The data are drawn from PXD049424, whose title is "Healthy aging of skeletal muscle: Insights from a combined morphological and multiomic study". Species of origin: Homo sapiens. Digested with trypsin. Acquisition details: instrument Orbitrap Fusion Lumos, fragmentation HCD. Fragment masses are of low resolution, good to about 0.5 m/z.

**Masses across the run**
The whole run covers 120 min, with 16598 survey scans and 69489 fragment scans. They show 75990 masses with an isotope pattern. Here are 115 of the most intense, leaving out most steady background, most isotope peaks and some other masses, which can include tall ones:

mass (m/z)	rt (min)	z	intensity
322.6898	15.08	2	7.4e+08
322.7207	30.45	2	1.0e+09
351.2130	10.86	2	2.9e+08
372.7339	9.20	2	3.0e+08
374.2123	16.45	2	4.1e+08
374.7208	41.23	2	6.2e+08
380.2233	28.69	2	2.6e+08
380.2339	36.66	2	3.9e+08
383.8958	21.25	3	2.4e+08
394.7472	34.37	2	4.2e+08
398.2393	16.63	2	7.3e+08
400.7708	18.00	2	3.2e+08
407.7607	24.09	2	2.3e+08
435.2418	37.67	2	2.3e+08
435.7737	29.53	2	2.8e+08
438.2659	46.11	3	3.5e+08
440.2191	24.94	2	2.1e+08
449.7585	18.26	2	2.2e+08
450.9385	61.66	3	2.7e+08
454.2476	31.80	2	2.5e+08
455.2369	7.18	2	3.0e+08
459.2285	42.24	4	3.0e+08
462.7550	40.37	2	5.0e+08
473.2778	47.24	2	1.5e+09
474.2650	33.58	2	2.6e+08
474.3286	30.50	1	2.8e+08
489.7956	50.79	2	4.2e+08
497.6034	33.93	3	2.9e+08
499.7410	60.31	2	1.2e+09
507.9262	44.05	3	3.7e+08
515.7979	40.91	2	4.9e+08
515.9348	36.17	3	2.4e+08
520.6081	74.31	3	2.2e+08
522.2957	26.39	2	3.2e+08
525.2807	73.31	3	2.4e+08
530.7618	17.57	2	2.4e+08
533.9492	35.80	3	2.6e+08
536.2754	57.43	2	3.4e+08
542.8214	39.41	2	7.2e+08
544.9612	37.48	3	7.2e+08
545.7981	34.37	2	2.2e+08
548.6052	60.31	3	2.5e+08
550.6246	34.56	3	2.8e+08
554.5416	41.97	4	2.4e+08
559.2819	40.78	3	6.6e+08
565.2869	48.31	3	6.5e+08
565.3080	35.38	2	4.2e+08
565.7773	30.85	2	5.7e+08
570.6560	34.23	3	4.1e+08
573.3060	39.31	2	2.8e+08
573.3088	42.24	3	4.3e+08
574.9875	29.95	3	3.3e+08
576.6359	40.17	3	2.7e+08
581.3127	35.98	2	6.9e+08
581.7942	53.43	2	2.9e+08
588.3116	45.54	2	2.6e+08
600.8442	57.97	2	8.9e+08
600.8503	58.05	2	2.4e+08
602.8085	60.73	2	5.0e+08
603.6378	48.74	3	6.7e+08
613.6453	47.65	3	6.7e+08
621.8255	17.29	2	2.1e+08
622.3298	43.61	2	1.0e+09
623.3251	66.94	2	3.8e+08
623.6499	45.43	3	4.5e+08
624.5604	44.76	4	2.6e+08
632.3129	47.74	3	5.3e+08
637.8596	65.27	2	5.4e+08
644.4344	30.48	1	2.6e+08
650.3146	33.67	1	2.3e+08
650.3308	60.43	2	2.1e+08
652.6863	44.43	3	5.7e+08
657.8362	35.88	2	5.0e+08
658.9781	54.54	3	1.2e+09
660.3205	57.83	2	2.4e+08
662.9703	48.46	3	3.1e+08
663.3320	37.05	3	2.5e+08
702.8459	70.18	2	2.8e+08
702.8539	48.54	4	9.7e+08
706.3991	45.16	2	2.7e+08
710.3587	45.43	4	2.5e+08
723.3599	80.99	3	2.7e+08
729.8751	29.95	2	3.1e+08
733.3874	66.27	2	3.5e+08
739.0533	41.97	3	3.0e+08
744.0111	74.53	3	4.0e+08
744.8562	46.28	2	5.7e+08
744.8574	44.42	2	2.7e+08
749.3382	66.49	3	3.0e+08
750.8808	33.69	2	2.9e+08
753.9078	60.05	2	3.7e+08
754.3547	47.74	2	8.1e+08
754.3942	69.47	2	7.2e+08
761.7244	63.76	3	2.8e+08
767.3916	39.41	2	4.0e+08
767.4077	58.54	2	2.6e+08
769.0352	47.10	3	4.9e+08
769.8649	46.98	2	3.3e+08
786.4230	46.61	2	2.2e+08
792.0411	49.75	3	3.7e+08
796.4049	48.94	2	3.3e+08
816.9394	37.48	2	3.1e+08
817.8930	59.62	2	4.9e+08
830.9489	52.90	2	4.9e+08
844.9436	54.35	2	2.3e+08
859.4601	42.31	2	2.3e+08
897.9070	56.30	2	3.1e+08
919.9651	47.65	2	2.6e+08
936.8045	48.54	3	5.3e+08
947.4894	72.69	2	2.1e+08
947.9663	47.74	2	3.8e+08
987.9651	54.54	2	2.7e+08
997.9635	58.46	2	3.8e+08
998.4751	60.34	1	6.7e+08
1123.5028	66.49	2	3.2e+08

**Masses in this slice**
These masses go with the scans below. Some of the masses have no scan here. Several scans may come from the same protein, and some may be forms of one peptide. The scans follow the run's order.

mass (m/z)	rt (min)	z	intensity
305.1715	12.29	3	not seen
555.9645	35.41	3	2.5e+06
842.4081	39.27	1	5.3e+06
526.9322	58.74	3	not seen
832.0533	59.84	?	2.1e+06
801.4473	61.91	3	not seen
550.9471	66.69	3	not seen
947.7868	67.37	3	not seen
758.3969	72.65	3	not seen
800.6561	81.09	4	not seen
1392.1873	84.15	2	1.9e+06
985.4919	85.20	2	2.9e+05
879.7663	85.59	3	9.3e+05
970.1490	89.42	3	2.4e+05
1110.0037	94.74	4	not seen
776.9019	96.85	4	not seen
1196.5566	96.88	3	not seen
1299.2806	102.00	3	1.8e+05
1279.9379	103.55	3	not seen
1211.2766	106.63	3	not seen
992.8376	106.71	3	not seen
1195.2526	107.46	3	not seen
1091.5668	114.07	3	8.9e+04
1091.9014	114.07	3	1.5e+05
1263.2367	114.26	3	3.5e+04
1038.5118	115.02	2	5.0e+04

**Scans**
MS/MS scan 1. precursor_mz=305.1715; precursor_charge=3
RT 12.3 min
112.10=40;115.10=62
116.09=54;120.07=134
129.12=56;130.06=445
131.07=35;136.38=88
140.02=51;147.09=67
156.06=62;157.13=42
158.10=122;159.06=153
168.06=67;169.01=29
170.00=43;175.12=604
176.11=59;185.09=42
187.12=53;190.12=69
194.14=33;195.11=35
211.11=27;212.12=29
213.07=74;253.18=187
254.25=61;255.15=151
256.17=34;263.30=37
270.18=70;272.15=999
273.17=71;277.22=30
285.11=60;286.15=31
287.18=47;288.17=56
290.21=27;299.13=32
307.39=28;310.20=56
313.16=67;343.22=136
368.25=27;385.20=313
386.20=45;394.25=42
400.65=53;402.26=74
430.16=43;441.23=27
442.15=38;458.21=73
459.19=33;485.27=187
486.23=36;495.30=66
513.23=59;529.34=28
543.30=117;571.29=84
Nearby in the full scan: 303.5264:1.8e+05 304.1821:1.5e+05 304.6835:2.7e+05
Identified fragments: 175.12: y(1) +R; 272.15: y(2) +P; 343.22: y(3) +A; 529.34: y(4) +W; 270.18: b(2) +LR; 385.20: b(3) +D; 571.29: b(4) +W; 158.10: y(1)-NH3; 255.15: y(2)-NH3; 253.18: b(2)-NH3; 543.30: a(4); 159.06: imm W; 386.20: b(3) M+1
Rank 1: LRDWAPR
P(correct): 90%

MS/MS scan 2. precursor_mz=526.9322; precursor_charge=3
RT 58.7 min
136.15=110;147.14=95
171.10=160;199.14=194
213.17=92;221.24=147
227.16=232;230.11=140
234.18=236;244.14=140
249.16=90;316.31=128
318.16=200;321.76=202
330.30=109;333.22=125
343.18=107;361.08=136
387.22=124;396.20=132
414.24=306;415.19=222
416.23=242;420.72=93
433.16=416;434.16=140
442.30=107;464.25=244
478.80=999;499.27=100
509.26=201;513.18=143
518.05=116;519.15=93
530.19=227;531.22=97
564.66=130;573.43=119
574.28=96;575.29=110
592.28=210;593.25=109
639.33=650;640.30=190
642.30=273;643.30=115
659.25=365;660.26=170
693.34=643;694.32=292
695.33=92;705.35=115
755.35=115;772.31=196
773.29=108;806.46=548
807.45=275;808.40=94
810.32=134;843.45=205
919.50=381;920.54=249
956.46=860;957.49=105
Identified fragments: 147.14: y(1) +K; 234.18: y(2) +S; 333.22: y(3) +V; 464.25: y(4) +M; 592.28: y(5) +Q; 693.34: y(6) +T; 806.46: y(7) +L; 919.50: y(8) +L; 573.43: y(10)²⁺ +PE; 659.25: y(12)²⁺ +GN(+0.98); 387.22: b(8)²⁺; 575.29: y(5)-NH3; 244.14: b(3)-H2O; 513.18: b(6)-H2O; 321.76: b(7)-H2O²⁺; 755.35: b(8)-H2O; 593.25: y(5) M+1; 694.32: y(6) M+1; 807.45: y(7) M+1; 920.54: y(8) M+1
Rank 1: FGGGN(+0.98)PELLTQMVSK
P(correct): 95%
From: Trifunctional enzyme subunit alpha, mitochondrial (HADHA, P40939)

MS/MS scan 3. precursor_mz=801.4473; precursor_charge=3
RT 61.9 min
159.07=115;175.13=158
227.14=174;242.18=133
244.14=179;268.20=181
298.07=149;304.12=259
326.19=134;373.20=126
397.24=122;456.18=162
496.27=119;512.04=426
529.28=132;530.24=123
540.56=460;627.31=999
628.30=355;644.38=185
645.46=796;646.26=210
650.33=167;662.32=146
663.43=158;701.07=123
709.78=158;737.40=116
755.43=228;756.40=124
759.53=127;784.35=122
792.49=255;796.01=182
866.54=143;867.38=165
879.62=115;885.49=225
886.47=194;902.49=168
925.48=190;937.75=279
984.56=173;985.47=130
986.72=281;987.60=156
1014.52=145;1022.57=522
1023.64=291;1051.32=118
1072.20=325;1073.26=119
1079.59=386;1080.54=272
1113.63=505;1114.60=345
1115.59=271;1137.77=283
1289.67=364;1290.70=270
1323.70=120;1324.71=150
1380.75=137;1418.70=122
Identified fragments: 175.13: y(1) +R; 304.12: y(2) +E; 530.24: y(4) +PE; 627.31: y(5) +P; 755.43: y(6) +K; 925.48: y(8) +GL; 1022.57: y(9) +P; 512.04: y(9)²⁺; 1079.59: y(10) +G; 540.56: y(10)²⁺; 1289.67: y(12) +PL; 645.46: y(12)²⁺; 1418.70: y(13) +E; 937.75: y(17)²⁺; 1072.20: y(20)²⁺ +GLV; 1137.77: y(21)²⁺ +M; 159.07: b(3)²⁺ +KMG; 529.28: b(5) +LV; 644.38: b(6) +D; 885.49: b(8) +QL; 984.56: b(9) +V; 1113.63: b(10) +E; 1323.70: b(12) +PL; 662.32: b(12)²⁺; 1380.75: b(13) +G; 737.40: y(6)-H2O; 242.18: b(2)-H2O; 879.62: b(17)-H2O²⁺; 628.30: y(5) M+1; 756.40: y(6) M+1; 1023.64: y(9) M+1; 1080.54: y(10) M+1; 1290.70: y(12) M+1
Rank 1: KMGLVDQLVEPLGPGLKPPEER
P(correct): 90%
From: Trifunctional enzyme subunit alpha, mitochondrial (HADHA, P40939)

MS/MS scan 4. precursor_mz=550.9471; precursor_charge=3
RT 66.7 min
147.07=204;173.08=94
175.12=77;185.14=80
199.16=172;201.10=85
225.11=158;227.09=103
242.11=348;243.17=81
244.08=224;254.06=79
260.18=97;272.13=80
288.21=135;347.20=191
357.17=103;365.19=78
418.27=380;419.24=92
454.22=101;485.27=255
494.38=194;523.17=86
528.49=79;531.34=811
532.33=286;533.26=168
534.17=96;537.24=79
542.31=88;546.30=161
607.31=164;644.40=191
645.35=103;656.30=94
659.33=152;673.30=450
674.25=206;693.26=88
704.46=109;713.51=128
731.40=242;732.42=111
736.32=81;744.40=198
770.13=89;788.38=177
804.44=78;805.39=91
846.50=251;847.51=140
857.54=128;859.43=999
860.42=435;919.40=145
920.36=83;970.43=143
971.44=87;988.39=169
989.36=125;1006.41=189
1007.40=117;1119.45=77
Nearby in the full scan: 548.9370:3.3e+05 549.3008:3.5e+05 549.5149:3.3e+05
Identified fragments: 147.07: y(1) +K; 260.18: y(2) +L; 347.20: y(3) +S; 418.27: y(4) +A; 531.34: y(5) +L; 644.40: y(6) +I; 731.40: y(7) +S; 846.50: y(8) +D; 704.46: y(13)²⁺; 244.08: b(2) +KD; 357.17: b(3) +L; 805.39: b(7); 242.11: y(2)-H2O; 227.09: b(2)-NH3; 454.22: b(4)-H2O; 656.30: b(6)-H2O; 419.24: y(4) M+1; 532.33: y(5) M+1; 645.35: y(6) M+1; 732.42: y(7) M+1; 847.51: y(8) M+1
Rank 1: KDLN(+0.98)SDMDSILASLK
P(correct): 80%
Runners-up: KDLNSDMDSILASLK at M+1 [10%]
Either deamidation, or the instrument picked a heavier isotope.
From: Trifunctional enzyme subunit alpha, mitochondrial (HADHA, P40939)

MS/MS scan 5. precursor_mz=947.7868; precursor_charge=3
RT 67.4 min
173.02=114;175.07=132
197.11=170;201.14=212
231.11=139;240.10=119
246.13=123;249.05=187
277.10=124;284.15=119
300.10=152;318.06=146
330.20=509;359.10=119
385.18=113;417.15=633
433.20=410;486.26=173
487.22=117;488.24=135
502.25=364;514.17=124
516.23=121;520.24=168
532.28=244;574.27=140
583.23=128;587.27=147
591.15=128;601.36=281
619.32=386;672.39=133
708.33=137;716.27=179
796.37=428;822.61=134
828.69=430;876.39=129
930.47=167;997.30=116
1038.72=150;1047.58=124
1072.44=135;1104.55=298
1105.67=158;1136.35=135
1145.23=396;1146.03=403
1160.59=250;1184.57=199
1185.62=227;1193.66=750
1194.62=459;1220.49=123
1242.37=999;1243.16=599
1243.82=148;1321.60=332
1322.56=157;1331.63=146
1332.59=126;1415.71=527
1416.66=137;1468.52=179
Identified fragments: 175.07: y(1) +R; 876.39: y(7); 1104.55: y(9) +PM; 1321.60: y(11) +GC(+57.02); 1468.52: y(12) +F; 997.30: y(16)²⁺; 1145.23: y(19)²⁺ +PVV; 1193.66: y(20)²⁺ +P; 796.37: y(20)³⁺; 1242.37: y(21)²⁺ +P; 828.69: y(21)³⁺; 201.14: b(2) +IS; 359.10: b(4) +GT; 619.32: b(12)²⁺; 1220.49: b(22)²⁺; 385.18: y(3)-NH3; 601.36: y(5)-NH3; 240.10: b(3)-H2O; 173.02: a(2); 1105.67: y(9) M+1; 1322.56: y(11) M+1
Rank 1: ISGTPPPVVTWTHFGC(+57.02)PMEESENLR
P(correct): 99%
From: Striated muscle preferentially expressed protein kinase (SPEG, Q15772)

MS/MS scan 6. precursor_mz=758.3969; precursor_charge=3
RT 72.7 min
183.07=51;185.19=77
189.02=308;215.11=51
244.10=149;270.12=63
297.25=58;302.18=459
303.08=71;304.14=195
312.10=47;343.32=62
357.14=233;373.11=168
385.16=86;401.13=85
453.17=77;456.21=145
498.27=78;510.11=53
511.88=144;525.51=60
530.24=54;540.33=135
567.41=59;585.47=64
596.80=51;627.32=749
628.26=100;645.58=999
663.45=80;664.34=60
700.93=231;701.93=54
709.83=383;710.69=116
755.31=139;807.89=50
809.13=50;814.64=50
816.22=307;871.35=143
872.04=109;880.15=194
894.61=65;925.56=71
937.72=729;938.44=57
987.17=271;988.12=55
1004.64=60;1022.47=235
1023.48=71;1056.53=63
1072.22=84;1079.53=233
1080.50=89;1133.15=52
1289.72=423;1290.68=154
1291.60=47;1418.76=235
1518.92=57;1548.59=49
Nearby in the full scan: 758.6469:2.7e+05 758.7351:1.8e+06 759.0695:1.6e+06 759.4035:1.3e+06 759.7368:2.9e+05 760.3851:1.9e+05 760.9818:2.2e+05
Identified fragments: -
Rank 1: not identified

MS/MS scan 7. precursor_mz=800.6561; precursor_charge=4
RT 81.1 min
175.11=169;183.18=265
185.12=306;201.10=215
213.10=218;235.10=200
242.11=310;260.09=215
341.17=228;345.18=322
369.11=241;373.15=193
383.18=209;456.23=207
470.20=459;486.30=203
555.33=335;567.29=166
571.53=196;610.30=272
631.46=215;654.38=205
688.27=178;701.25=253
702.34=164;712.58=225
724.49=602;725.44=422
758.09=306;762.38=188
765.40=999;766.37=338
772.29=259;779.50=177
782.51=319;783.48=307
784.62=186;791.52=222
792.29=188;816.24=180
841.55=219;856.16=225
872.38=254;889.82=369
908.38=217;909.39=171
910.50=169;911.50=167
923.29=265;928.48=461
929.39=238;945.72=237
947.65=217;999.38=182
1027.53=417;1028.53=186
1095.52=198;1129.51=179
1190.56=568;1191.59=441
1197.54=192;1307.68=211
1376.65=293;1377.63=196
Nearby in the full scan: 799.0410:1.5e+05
Identified fragments: 765.40: y(6); 383.18: y(6)²⁺; 928.48: y(7) +Y; 1027.53: y(8) +V; 1190.56: y(9) +Y; 1376.65: y(11) +SV; 945.72: y(16)²⁺; 213.10: b(2) +DP; 341.17: b(3) +Q; 470.20: b(4) +E; 567.29: b(5) +P; 1197.54: b(10); 758.09: b(13)²⁺ +IFG; 856.16: b(15)²⁺ +PV; 185.12: a(2); 766.37: y(6) M+1; 929.39: y(7) M+1; 1028.53: y(8) M+1; 1191.59: y(9) M+1; 1377.63: y(11) M+1
Rank 1: DPQEPIMKEEIFGPVLSVYVYPDDKYK
P(correct): 99%
From: Delta-1-pyrroline-5-carboxylate dehydrogenase, mitochondrial (ALDH4A1, P30038)

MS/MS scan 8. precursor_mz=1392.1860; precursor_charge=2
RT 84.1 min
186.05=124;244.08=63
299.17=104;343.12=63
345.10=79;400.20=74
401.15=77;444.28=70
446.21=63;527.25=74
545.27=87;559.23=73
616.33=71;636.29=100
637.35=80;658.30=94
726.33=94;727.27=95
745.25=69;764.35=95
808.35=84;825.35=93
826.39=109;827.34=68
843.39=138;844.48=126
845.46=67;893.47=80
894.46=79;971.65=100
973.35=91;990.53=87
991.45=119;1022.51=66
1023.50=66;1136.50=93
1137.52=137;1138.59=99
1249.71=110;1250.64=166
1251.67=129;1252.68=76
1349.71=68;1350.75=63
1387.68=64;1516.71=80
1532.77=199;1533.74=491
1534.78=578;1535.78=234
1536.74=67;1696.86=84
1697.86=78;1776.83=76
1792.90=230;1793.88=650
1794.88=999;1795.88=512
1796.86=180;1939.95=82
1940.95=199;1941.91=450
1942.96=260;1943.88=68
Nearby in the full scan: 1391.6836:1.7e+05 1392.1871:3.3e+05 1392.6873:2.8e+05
Identified fragments: 636.29: y(5); 764.35: y(6) +Q; 893.47: y(7) +E; 1022.51: y(8) +E; 1137.52: y(9) +N(+0.98); 1349.71: y(11) +VL; 1533.74: y(13) +PS; 1696.86: y(14) +Y; 1793.88: y(15) +P; 1940.95: y(16) +F; 186.05: b(2) +GQ; 299.17: b(3) +L; 400.20: b(4) +T; 616.33: b(6) +TD; 843.39: b(8) +QV; 990.53: b(9) +F; 1776.83: y(15)-NH3; 726.33: b(7)-H2O; 727.27: b(7)-NH3; 825.35: b(8)-H2O; 826.39: b(8)-NH3; 973.35: b(9)-NH3; 1250.64: y(10) or b(11); 827.34: b(8)-NH3 M+1; 1138.59: y(9) M+1; 1350.75: y(11) M+1; 1534.78: y(13) M+1; 1697.86: y(14) M+1
Rank 1: GQLTTDQVFPYPSVLN(+0.98)EEQTQFLK
P(correct): 80%
Runners-up: GQLTTDQVFPYPSVLNEEQ(+0.98)TQFLK [5%]; GQLTTDQVFPYPSVLNEEQTQ(+0.98)FLK [5%]
The peaks do not settle the modification site.
From: Very long-chain specific acyl-CoA dehydrogenase, mitochondrial (ACADVL, P49748)

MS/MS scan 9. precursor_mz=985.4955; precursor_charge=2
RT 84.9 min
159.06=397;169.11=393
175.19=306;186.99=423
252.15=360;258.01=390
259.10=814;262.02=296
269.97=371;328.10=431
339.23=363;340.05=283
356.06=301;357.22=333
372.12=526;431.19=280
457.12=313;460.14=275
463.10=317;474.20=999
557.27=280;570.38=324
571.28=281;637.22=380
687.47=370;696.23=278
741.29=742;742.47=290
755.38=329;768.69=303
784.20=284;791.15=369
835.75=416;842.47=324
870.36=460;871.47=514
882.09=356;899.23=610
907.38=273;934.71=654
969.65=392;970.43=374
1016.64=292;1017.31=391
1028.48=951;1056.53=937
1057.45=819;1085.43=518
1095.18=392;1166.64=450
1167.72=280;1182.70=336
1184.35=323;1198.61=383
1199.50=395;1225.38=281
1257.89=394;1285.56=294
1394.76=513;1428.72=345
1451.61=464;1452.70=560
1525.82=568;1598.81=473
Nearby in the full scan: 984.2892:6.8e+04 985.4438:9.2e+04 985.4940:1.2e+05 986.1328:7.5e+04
Identified fragments: 262.02: y(2) +DK; 474.20: y(4) +PD; 637.22: y(5) +Y; 1085.43: y(9); 1198.61: y(10) +L; 1394.76: y(12) +PV; 1451.61: y(13) +G; 1598.81: y(14) +F; 259.10: b(2) +EE; 372.12: b(3) +I
Rank 1: EEIFGPVLSVYVYPDDK
P(correct): 99%
From: Delta-1-pyrroline-5-carboxylate dehydrogenase, mitochondrial (ALDH4A1, P30038)

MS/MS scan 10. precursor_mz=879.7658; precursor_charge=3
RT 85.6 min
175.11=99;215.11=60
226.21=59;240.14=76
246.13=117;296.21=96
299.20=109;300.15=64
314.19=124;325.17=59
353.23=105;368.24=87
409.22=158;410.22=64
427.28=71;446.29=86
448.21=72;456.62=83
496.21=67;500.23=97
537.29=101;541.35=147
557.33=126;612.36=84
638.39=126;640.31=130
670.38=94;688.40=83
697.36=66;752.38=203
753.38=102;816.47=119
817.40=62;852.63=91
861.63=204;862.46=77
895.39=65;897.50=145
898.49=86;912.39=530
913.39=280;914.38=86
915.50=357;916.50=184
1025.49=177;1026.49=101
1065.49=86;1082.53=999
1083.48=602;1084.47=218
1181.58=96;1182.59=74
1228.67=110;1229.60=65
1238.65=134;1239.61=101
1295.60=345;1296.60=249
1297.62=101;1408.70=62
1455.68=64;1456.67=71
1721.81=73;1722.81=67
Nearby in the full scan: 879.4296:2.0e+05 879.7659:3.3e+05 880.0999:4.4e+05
Identified fragments: 175.11: y(1) +R; 246.13: y(2) +A; 409.22: y(3) +Y; 537.29: y(4) +Q; 638.39: y(5) +T; 752.38: y(6) +N; 912.39: y(7) +C(+57.02); 456.62: y(7)²⁺; 1025.49: y(8) +L; 1082.53: y(9) +G; 1181.58: y(10) +V; 1238.65: y(11) +G; 1295.60: y(12) +G; 1408.70: y(13) +L; 1721.81: y(16) +PSE; 861.63: y(16)²⁺; 688.40: b(7); 816.47: b(8) +Q; 915.50: b(9) +V; 1228.67: b(12) +PSE; 1455.68: b(15) +LGG; 895.39: y(7)-NH3; 1065.49: y(9)-NH3; 852.63: y(16)-H2O²⁺; 353.23: b(4)-H2O; 500.23: b(5)-H2O; 557.33: b(6)-H2O; 670.38: b(7)-H2O; 897.50: b(9)-H2O; 215.11: a(2); 753.38: y(6) M+1; 817.40: b(8) M+1; 913.39: y(7) M+1; 916.50: b(9) M+1; 1026.49: y(8) M+1; 1083.48: y(9) M+1; 1182.59: y(10) M+1; 1229.60: b(12) M+1; 1239.61: y(11) M+1; 1296.60: y(12) M+1; 1456.67: b(15) M+1; 1722.81: y(16) M+1
Rank 1: ELGAFGLQVPSELGGVGLC(+57.02)NTQYAR at M+1
P(correct): 50%
Runners-up: ELGAFGLQ(+0.98)VPSELGGVGLC(+57.02)NTQYAR [30%]
Either deamidation, or the instrument picked a heavier isotope.
From: Very long-chain specific acyl-CoA dehydrogenase, mitochondrial (ACADVL, P49748)

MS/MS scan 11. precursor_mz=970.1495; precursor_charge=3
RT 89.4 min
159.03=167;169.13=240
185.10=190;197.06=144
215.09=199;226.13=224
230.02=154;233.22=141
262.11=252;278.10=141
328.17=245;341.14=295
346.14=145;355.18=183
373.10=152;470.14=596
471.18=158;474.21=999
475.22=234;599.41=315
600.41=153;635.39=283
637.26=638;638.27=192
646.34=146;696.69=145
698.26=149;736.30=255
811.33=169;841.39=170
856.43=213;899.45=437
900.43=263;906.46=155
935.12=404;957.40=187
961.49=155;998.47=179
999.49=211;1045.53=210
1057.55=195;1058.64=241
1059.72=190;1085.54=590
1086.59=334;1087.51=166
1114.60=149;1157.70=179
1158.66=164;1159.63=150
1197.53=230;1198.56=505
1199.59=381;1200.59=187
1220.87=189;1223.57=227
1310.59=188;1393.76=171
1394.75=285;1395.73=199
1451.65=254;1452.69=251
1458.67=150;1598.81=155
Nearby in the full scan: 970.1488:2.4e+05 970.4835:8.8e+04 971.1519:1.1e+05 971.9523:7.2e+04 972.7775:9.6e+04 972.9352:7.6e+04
Against scan 7, this peptide measures about 291.17 Da lighter. Shared peaks include that scan's b(3), b(4) and b(10). Moved by the same mass: scan 7's y(6) to 474.21 (y(4) here), y(7) to 637.26 (y(5) here), y(8) to 736.30 (y(6) here), y(9) to 899.45 (y(7) here), y(11) to 1085.54 (y(9) here).
Identified fragments: 262.11: y(2) +DK; 474.21: y(4) +PD; 637.26: y(5) +Y; 736.30: y(6) +V; 899.45: y(7) +Y; 998.47: y(8) +V; 1085.54: y(9) +S; 1198.56: y(10) +L; 1394.75: y(12) +PV; 698.26: y(12)²⁺; 1451.65: y(13) +G; 1598.81: y(14) +F; 341.14: b(3) +DPQ; 470.14: b(4) +E; 811.33: b(7) +PIM; 1197.53: b(10) +KEE; 599.41: b(10)²⁺; 1310.59: b(11) +I; 185.10: a(2); 471.18: b(4) M+1; 475.22: y(4) M+1; 638.27: y(5) M+1; 900.43: y(7) M+1; 1086.59: y(9) M+1; 1199.59: y(10) M+1; 1395.73: y(12) M+1; 1452.69: y(13) M+1
Rank 1: DPQEPIMKEEIFGPVLSVYVYPDDK
P(correct): 99%
From: Delta-1-pyrroline-5-carboxylate dehydrogenase, mitochondrial (ALDH4A1, P30038)

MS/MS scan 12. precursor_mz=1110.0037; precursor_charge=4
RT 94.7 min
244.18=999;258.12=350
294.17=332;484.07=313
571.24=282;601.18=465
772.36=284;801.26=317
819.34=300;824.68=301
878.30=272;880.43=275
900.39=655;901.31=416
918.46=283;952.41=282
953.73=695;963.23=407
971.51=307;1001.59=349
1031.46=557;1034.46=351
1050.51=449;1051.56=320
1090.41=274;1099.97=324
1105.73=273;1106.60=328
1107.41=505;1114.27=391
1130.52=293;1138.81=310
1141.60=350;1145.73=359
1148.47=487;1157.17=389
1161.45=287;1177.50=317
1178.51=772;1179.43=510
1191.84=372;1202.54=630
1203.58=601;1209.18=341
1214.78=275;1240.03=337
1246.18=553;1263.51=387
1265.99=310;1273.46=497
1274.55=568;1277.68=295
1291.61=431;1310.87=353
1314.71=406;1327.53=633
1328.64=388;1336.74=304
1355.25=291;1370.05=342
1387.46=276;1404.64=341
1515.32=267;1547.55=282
Identified fragments: -
Rank 1: unassigned

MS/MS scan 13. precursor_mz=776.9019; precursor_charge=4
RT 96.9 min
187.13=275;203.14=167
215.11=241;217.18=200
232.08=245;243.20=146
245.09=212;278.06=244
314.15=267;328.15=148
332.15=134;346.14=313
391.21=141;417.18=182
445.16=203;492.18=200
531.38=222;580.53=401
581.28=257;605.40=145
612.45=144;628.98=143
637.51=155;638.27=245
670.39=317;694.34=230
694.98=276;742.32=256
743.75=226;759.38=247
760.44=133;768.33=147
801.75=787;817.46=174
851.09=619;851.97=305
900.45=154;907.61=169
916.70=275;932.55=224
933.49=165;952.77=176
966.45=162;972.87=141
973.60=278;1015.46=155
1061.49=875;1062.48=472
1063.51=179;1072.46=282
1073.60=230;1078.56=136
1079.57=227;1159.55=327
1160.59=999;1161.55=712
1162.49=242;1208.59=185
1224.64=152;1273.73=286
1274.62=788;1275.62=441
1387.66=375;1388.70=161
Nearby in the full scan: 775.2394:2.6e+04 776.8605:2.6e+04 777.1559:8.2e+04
Identified fragments: 278.06: y(2) +MK; 391.21: y(3) +L; 492.18: y(4) +T; 605.40: y(5) +L; 742.32: y(6) +H; 900.45: y(8) +SA; 1015.46: y(9) +D; 1072.46: y(10) +G; 1159.55: y(11) +S; 1274.62: y(12) +D; 1387.66: y(13) +L; 801.75: y(15)²⁺ +DV; 851.09: y(16)²⁺ +V; 972.87: y(18)²⁺ +IM; 670.39: b(6); 817.46: b(7) +F; 932.55: b(8) +D; 1061.49: b(9) +E; 531.38: b(9)²⁺; 1160.59: b(10) +V; 581.28: b(10)²⁺; 1273.73: b(11) +I; 637.51: b(11)²⁺; 973.60: b(17)²⁺; 933.49: b(8) M+1; 1062.48: b(9) M+1; 1073.60: y(10) M+1; 1161.55: b(10) M+1; 1275.62: y(12) M+1; 1388.70: y(13) M+1
Rank 1: KVLETVFDEVIMVDVLDSGDSAHLTLMK
P(correct): 99%
From: Glycogenin-1 (GYG1, P46976)

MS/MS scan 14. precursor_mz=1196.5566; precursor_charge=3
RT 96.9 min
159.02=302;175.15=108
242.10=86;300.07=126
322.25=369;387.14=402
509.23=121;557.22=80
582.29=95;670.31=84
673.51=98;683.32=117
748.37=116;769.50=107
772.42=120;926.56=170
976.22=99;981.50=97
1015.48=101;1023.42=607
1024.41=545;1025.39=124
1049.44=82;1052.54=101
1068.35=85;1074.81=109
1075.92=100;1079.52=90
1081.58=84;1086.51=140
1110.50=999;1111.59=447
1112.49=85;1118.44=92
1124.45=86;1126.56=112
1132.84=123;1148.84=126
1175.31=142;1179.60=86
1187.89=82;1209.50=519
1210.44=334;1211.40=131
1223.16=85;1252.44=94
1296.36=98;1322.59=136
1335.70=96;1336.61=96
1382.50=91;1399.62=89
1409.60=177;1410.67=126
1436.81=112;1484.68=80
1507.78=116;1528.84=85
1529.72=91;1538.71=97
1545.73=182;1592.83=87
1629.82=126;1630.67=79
Identified fragments: 175.15: y(1) +R; 322.25: y(2) +F; 1023.42: y(9); 1110.50: y(10) +S; 1209.50: y(11) +V; 1322.59: y(12) +L; 1409.60: y(13) +S; 769.50: y(14)²⁺ +Q; 387.14: b(3) +SLW; 557.22: b(5) +IG; 1335.70: b(11); 1507.78: b(13) +TA; 1049.44: b(9)-H2O; 159.02: imm W; 1111.59: y(10) M+1; 1210.44: y(11) M+1; 1336.61: b(11) M+1; 1410.67: y(13) M+1
Rank 1: SLWIGYSFLMHTAAGDEGGGQSLVSPGSCLEDFR
P(correct): 90%
From: Collagen alpha-2(IV) chain (COL4A2, P08572)

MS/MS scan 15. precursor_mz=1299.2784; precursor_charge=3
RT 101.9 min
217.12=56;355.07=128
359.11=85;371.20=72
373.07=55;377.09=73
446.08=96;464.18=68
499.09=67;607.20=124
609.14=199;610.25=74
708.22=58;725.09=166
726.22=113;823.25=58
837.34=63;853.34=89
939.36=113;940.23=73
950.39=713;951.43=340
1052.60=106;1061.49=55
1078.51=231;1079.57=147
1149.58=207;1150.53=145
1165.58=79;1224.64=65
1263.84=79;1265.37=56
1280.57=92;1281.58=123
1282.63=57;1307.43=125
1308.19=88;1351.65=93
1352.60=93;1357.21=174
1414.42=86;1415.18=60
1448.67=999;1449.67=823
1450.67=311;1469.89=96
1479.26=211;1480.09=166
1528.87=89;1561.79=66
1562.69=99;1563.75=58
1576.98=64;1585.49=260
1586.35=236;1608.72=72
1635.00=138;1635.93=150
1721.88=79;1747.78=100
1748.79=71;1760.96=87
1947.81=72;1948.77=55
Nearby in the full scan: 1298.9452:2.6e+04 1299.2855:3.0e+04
Identified fragments: 607.20: y(5); 853.34: y(7) +FV; 950.39: y(8) +P; 1150.53: y(10) +AQ(+0.98); 1281.58: y(11) +M; 1352.60: y(12) +A; 1449.67: y(13) +P; 1562.69: y(14) +I; 1357.21: y(26)²⁺; 1479.26: y(28)²⁺ +ED; 1528.87: y(29)²⁺ +V; 377.09: b(3) +DTC(+57.02); 464.18: b(4) +S; 939.36: b(8); 1947.81: b(18); 1061.49: y(9)-H2O; 1576.98: y(30)-H2O²⁺; 359.11: b(3)-H2O; 446.08: b(4)-H2O; 609.14: b(5)-H2O; 708.22: b(6)-H2O; 823.25: b(7)-NH3; 1165.58: b(10)-H2O; 610.25: b(5)-H2O M+1; 940.23: b(8) M+1; 951.43: y(8) M+1; 1450.67: y(13) M+1; 1563.75: y(14) M+1
Rank 1: DTC(+57.02)SYVNVEDVSGAISHLSLGEIPAMAQ(+0.98)PFVSSEER
P(correct): 45%
Runners-up: DTC(+57.02)SYVNVEDVSGAISHLSLGEIPAMAQPFVSSEER at M+1 [35%]
Either deamidation, or the instrument picked a heavier isotope.
From: a variant or close relative of Glycogenin-1 (GYG1, P46976), if the peptide is right

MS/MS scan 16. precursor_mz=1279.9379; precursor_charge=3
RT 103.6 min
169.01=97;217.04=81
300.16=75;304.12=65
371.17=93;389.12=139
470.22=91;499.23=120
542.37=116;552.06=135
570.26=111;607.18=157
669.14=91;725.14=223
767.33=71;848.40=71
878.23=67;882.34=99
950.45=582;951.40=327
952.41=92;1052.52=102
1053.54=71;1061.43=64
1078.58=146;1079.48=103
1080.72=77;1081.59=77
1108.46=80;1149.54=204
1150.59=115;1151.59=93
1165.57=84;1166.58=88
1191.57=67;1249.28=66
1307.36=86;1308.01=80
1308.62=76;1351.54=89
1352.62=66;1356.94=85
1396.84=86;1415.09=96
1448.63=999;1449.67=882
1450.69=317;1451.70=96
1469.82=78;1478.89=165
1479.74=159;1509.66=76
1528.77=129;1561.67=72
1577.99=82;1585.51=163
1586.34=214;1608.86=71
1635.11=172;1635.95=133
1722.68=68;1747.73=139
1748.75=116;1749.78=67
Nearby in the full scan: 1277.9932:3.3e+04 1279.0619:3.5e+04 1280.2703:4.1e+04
Identified fragments: 304.12: y(2) +ER; 607.18: y(5) +SSE; 950.45: y(8) +PFV; 1078.58: y(9) +Q; 1149.54: y(10) +A; 1448.63: y(13) +PAM; 725.14: y(13)²⁺; 1561.67: y(14) +I; 1747.73: y(16) +GE; 1307.36: y(25)²⁺; 1356.94: y(26)²⁺ +V; 1478.89: y(28)²⁺ +ED; 1585.51: y(30)²⁺ +NV; 1635.11: y(31)²⁺ +V; 217.04: b(2) +DT; 570.26: b(5) +CSY; 669.14: b(6) +V; 882.34: b(8) +NV; 1061.43: y(9)-NH3; 1469.82: y(28)-H2O²⁺; 389.12: b(4)-H2O; 552.06: b(5)-H2O; 1108.46: b(10)-H2O; 1351.54: y(12) or b(13)-H2O; 951.40: y(8) M+1; 1079.48: y(9) M+1; 1150.59: y(10) M+1; 1449.67: y(13) M+1; 1748.75: y(16) M+1
Rank 1: DTCSYVNVEDVSGAISHLSLGEIPAMAQPFVSSEER
P(correct): 90%
From: a variant or close relative of Glycogenin-1 (GYG1, P46976)

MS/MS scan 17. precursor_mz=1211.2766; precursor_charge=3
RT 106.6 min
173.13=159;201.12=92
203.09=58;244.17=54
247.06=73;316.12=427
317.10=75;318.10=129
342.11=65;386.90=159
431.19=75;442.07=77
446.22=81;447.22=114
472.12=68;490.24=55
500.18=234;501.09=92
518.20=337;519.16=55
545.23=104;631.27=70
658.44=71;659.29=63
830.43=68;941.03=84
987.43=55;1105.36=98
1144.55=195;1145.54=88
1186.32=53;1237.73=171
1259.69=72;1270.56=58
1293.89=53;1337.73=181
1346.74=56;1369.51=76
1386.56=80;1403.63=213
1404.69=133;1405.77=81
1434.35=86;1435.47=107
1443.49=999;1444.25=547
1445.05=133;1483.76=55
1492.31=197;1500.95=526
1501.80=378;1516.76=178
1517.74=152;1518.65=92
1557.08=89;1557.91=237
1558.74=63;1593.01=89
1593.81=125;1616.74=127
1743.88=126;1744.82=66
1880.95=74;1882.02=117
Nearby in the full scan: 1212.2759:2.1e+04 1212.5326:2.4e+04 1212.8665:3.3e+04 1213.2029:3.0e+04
Identified fragments: 446.22: y(4); 545.23: y(5) +V; 658.44: y(6) +L; 830.43: y(8) +TA; 1144.55: y(10) +QW; 1346.74: y(12) +SD; 1403.63: y(13) +G; 1516.76: y(14) +L; 1743.88: y(16) +QV; 1880.95: y(17) +H; 941.03: y(17)²⁺; 1293.89: y(23)²⁺; 1443.49: y(26)²⁺ +PDS; 1500.95: y(27)²⁺ +D; 1557.08: y(28)²⁺ +I; 1593.01: y(29)²⁺ +A; 201.12: b(2) +SL; 316.12: b(3) +D; 447.22: b(4) +M; 518.20: b(5) +A; 631.27: b(6) +I; 1386.56: y(13)-NH3; 1434.35: y(26)-H2O²⁺; 500.18: b(5)-H2O; 490.24: a(5); 173.13: a(2) or y(3)²⁺; 1105.36: y(20)²⁺ or b(20)-H2O²⁺; 501.09: b(5)-H2O M+1; 519.16: b(5) M+1; 1145.54: y(10) M+1; 1404.69: y(13) M+1; 1517.74: y(14) M+1; 1744.82: y(16) M+1
Rank 1: SLDMAIDPDSLTYTVQHQVLGSDQWTALVTGLR at M+1
P(correct): 55%
Runners-up: SLDMAIDPDSLTYTVQ(+0.98)HQVLGSDQWTALVTGLR [25%]; SLDMAIDPDSLTYTVQHQ(+0.98)VLGSDQWTALVTGLR [5%]
From: Striated muscle preferentially expressed protein kinase (SPEG, Q15772)

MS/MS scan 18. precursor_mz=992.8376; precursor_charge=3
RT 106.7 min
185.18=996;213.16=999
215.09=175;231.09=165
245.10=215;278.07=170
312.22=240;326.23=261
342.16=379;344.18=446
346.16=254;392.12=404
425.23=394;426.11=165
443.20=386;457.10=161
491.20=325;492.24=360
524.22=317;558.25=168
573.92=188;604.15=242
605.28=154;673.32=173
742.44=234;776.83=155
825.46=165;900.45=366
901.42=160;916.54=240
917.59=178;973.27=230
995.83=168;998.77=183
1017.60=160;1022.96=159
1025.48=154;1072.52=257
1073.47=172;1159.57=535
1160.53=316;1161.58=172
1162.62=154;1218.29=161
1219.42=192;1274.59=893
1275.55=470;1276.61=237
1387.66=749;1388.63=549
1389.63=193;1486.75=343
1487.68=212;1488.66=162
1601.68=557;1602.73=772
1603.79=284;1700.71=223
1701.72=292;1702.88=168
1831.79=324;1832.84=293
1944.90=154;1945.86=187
Compared with scan 13, the neutral mass is about 128.09 Da lighter. Recurring here: that scan's y(5), y(6), y(8), y(10), y(11), y(12), y(13) and y(18)²⁺.
Identified fragments: 278.07: y(2) +MK; 492.24: y(4) +TL; 605.28: y(5) +L; 742.44: y(6) +H; 900.45: y(8) +SA; 1072.52: y(10) +GD; 1159.57: y(11) +S; 1274.59: y(12) +D; 1387.66: y(13) +L; 1486.75: y(14) +V; 1601.68: y(15) +D; 1700.71: y(16) +V; 1831.79: y(17) +M; 916.54: y(17)²⁺; 1944.90: y(18) +I; 973.27: y(18)²⁺; 1022.96: y(19)²⁺ +V; 1218.29: y(22)²⁺ +FDE; 213.16: b(2) +VL; 342.16: b(3) +E; 443.20: b(4) +T; 425.23: b(4)-H2O; 524.22: b(5)-H2O; 185.18: a(2); 901.42: y(8) M+1; 1073.47: y(10) M+1; 1160.53: y(11) M+1; 1275.55: y(12) M+1; 1388.63: y(13) M+1; 1487.68: y(14) M+1; 1701.72: y(16) M+1; 1832.84: y(17) M+1; 1945.86: y(18) M+1
Rank 1: VLETVFDEVIMVDVLDSGDSAHLTLMK
P(correct): 99%
From: Glycogenin-1 (GYG1, P46976)

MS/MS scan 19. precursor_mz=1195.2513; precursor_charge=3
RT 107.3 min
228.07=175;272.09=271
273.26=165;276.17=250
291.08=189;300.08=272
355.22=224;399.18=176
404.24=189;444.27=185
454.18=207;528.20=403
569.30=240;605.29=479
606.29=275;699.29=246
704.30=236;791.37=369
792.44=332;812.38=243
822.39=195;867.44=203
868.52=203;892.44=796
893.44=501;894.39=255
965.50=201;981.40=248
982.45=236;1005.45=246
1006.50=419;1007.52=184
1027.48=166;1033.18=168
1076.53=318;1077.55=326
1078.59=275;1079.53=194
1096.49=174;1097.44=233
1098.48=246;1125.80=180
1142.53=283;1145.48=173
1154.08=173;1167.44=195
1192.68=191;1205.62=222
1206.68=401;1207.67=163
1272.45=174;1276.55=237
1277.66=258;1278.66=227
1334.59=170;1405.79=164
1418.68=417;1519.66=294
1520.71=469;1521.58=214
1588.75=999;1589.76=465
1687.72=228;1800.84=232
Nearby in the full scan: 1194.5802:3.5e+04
Identified fragments: 291.08: y(3) +GSK; 404.24: y(4) +L; 605.29: y(6) +NS; 704.30: y(7) +V; 791.37: y(8) +S; 892.44: y(9) +T; 1005.45: y(10) +I; 1076.53: y(11) +A; 1205.62: y(12) +E; 1276.55: y(13) +A; 1405.79: y(14) +E; 1519.66: y(15) +N; 981.40: y(19)²⁺; 300.08: b(2) +WL; 399.18: b(3) +V; 528.20: b(4) +E; 867.44: b(7) +PQ(+0.98)I; 1097.44: b(9) +DD; 1033.18: b(18)²⁺; 965.50: b(8)-NH3; 1145.48: b(20)-H2O²⁺; 272.09: a(2); 893.44: y(9) M+1
Rank 1: WLVEPQ(+0.98)IDDPNSNLEEAINEAEAITSVNSLGSK
P(correct): 35%
Runners-up: WLVEPQIDDPNSNLEEAINEAEAITSVNSLGSK at M+1 [25%]; WLVEPQIDDPNSNLEEAIN(+0.98)EAEAITSVNSLGSK [20%]; WLVEPQIDDPNSN(+0.98)LEEAINEAEAITSVNSLGSK [5%]
From: Endonuclease domain-containing 1 protein (ENDOD1, O94919)

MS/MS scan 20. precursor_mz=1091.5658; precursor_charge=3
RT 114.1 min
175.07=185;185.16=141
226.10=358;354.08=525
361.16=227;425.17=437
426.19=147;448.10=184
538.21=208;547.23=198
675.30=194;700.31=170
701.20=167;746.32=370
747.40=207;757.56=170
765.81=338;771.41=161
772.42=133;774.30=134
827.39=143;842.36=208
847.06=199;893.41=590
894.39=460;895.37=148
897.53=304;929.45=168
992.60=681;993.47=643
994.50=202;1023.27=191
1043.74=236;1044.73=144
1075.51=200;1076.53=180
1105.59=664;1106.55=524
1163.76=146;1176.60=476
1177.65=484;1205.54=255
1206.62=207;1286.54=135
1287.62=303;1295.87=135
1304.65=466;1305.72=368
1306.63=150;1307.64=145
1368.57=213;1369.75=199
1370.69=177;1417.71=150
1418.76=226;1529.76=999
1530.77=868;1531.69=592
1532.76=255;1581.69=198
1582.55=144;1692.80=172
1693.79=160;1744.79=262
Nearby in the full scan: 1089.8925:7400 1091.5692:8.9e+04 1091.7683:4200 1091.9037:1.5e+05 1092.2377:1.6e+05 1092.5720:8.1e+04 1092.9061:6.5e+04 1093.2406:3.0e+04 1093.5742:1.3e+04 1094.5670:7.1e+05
Identified fragments: 175.07: y(1) +R; 361.16: y(3) +GE; 448.10: y(4) +S; 547.23: y(5) +V; 675.30: y(6) +Q; 746.32: y(7) +A; 893.41: y(8) +F; 992.60: y(9) +V; 1105.59: y(10) +I; 1176.60: y(11) +A; 1529.76: y(14) +PQQ; 1692.80: y(15) +Y; 847.06: y(15)²⁺; 774.30: b(7); 1075.51: b(10) +MGL; 538.21: b(10)²⁺; 1417.71: b(14); 185.16: a(2); 1304.65: y(12) or b(13); 747.40: y(7) M+1; 1106.55: y(10) M+1; 1693.79: y(15) M+1
Rank 1: LVYPPGFMGLAASLYYPQQAIVFAQVSGER
P(correct): 99%
From: MICOS complex subunit MIC26 (APOO, Q9BUR5)

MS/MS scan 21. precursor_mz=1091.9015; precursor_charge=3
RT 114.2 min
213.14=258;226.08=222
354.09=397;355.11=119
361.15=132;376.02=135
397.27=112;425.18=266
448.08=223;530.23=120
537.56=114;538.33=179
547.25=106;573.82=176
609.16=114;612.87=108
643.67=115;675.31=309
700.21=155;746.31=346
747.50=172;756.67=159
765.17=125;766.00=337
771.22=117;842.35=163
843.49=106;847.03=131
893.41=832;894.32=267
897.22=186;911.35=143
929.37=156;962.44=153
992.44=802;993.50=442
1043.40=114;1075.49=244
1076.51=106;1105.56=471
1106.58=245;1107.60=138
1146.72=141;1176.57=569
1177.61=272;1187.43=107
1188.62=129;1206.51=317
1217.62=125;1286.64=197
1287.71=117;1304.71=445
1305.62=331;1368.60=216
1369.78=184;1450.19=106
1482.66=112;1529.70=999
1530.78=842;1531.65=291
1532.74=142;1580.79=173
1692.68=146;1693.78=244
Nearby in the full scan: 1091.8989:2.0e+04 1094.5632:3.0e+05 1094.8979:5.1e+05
Identified fragments: 361.15: y(3) +GER; 448.08: y(4) +S; 547.25: y(5) +V; 675.31: y(6) +Q; 746.31: y(7) +A; 893.41: y(8) +F; 992.44: y(9) +V; 1105.56: y(10) +I; 1176.57: y(11) +A; 1529.70: y(14) +PQQ; 1692.68: y(15) +Y; 847.03: y(15)²⁺; 213.14: b(2) +LV; 962.44: b(9); 1075.49: b(10) +L; 538.33: b(10)²⁺; 573.82: b(11)²⁺ +A; 1217.62: b(12) +A; 1580.79: b(15) +SLY; 530.23: y(5)-NH3; 1286.64: b(13)-H2O or y(12)-H2O; 1304.71: y(12) or b(13); 747.50: y(7) M+1; 894.32: y(8) M+1; 993.50: y(9) M+1; 1076.51: b(10) M+1; 1106.58: y(10) M+1; 1177.61: y(11) M+1
Rank 1: LVYPPGFMGLAASLYYPQQAIVFAQVSGER at M+1
P(correct): 90%
From: MICOS complex subunit MIC26 (APOO, Q9BUR5)

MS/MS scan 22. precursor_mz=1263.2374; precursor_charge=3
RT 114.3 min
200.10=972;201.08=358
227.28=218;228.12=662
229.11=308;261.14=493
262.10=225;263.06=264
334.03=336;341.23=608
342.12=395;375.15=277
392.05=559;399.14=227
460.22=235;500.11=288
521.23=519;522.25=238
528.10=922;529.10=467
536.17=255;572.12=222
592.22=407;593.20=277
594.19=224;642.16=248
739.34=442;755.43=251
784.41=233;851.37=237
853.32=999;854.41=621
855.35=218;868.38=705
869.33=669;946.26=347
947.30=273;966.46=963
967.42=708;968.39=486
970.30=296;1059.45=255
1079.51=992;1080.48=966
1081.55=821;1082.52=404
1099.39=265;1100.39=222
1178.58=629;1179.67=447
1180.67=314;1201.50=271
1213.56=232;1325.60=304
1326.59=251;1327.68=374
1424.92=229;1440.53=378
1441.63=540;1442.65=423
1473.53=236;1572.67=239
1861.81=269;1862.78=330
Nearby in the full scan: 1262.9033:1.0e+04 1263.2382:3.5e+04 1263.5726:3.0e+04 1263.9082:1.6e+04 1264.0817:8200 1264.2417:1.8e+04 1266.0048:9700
Identified fragments: 261.14: y(2) +NK; 392.05: y(3) +M; 521.23: y(4) +E; 592.22: y(5) +A; 853.32: y(7) +NF; 966.46: y(8) +L; 1079.51: y(9) +L; 1178.58: y(10) +V; 1325.60: y(11) +F; 1440.53: y(12) +D; 228.12: b(2) +NI; 341.23: b(3) +L; 868.38: b(8); 375.15: y(3)-NH3; 536.17: b(5)-NH3; 851.37: b(8)-NH3; 1099.39: b(21)-H2O²⁺; 200.10: a(2); 739.34: y(6) or b(7); 522.25: y(4) M+1; 854.41: y(7) M+1; 967.42: y(8) M+1; 1179.67: y(10) M+1; 1326.59: y(11) M+1
Rank 1: NILPDEGEPTDEETTGDISDSMDFVLLNFAEMNK at M+1
P(correct): 45%
Runners-up: NILPDEGEPTDEETTGDISDSMDFVLLN(+0.98)FAEMNK [35%]
From: Vacuolar protein sorting-associated protein 35 (VPS35, Q96QK1), if the peptide is right

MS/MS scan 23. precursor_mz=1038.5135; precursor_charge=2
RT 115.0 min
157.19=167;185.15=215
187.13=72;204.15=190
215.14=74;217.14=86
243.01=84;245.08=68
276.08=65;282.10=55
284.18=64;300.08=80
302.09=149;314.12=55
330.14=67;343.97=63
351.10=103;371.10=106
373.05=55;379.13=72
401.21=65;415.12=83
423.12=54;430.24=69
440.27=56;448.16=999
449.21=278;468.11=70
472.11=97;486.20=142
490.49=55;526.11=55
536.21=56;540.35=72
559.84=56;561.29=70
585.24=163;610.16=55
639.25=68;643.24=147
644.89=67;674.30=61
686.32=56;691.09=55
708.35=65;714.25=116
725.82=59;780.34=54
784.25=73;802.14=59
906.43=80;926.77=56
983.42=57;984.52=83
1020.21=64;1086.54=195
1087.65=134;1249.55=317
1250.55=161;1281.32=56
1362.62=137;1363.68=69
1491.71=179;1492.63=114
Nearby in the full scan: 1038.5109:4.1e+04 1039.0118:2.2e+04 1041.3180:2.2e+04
Identified fragments: 204.15: y(2) +GK; 351.10: y(3) +F; 448.16: y(4) +P; 561.29: y(5) +L; 708.35: y(6) +F; 983.42: y(8) +FQ; 1086.54: y(9) +C; 1249.55: y(10) +Y; 1362.62: y(11) +L; 1491.71: y(12) +E; 185.15: b(2) +AL; 371.10: b(4) +AD; 486.20: b(5) +D; 585.24: b(6) +V; 714.25: b(7) +E; 187.13: y(2)-NH3; 430.24: y(4)-H2O; 468.11: b(5)-H2O; 157.19: a(2); 686.32: a(7); 449.21: y(4) M+1; 1087.65: y(9) M+1; 1250.55: y(10) M+1; 1363.68: y(11) M+1; 1492.63: y(12) M+1
Rank 1: ALADDVELYCFQFLPFGK
P(correct): 99%
From: Carnitine O-palmitoyltransferase 1, muscle isoform (CPT1B, Q92523)

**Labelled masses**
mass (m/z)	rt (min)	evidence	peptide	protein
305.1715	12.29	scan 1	LRDWAPR	-
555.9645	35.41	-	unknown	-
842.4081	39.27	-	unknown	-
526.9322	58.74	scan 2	FGGGN(+0.98)PELLTQMVSK	HADHA
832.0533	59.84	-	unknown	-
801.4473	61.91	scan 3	KMGLVDQLVEPLGPGLKPPEER	HADHA
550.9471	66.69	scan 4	KDLN(+0.98)SDMDSILASLK (uncertain)	HADHA
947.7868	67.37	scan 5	ISGTPPPVVTWTHFGC(+57.02)PMEESENLR	SPEG
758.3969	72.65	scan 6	unknown	-
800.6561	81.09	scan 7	DPQEPIMKEEIFGPVLSVYVYPDDKYK	ALDH4A1
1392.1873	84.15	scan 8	GQLTTDQVFPYPSVLN(+0.98)EEQTQFLK (site uncertain)	ACADVL
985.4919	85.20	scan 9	EEIFGPVLSVYVYPDDK	ALDH4A1
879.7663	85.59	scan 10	ELGAFGLQVPSELGGVGLC(+57.02)NTQYAR at M+1 (uncertain)	ACADVL
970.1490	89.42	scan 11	DPQEPIMKEEIFGPVLSVYVYPDDK	ALDH4A1
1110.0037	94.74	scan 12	unknown	-
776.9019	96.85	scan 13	KVLETVFDEVIMVDVLDSGDSAHLTLMK	GYG1
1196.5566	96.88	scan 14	SLWIGYSFLMHTAAGDEGGGQSLVSPGSCLEDFR	COL4A2
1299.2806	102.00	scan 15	DTC(+57.02)SYVNVEDVSGAISHLSLGEIPAMAQ(+0.98)PFVSSEER (only a guess)	a variant or close relative of GYG1, if the peptide is right
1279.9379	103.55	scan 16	DTCSYVNVEDVSGAISHLSLGEIPAMAQPFVSSEER	a variant or close relative of GYG1
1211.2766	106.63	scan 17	SLDMAIDPDSLTYTVQHQVLGSDQWTALVTGLR at M+1 (modification uncertain)	SPEG
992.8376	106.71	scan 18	VLETVFDEVIMVDVLDSGDSAHLTLMK	GYG1
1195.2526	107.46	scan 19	WLVEPQ(+0.98)IDDPNSNLEEAINEAEAITSVNSLGSK (modification uncertain)	ENDOD1
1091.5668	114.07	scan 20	LVYPPGFMGLAASLYYPQQAIVFAQVSGER	APOO
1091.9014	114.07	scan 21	LVYPPGFMGLAASLYYPQQAIVFAQVSGER at M+1	APOO
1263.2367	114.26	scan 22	NILPDEGEPTDEETTGDISDSMDFVLLNFAEMNK at M+1 (only a guess)	VPS35, if the peptide is right
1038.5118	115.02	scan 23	ALADDVELYCFQFLPFGK	CPT1B

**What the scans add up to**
- Scans 2, 3 and 4: 3 peptides of Trifunctional enzyme subunit alpha, mitochondrial (HADHA, P40939). These scans cover residues 214-235, 611-625 and 646-660 of its 763 residues.
- Scans 5 and 17: 2 peptides of Striated muscle preferentially expressed protein kinase (SPEG, Q15772). These scans cover residues 1087-1111 and 1308-1340 of its 3267 residues.
- Scans 7, 9 and 11: 3 peptides of Delta-1-pyrroline-5-carboxylate dehydrogenase, mitochondrial (ALDH4A1, P30038). These scans cover residues 438-464 of its 563 residues.
- Scans 8 and 10: 2 peptides of Very long-chain specific acyl-CoA dehydrogenase, mitochondrial (ACADVL, P49748). These scans cover residues 80-103 and 138-162 of its 655 residues.
- Scans 13, 16 and 18: 3 peptides of Glycogenin-1 (GYG1, P46976) or of its close relatives. Scan 15 may belong here too.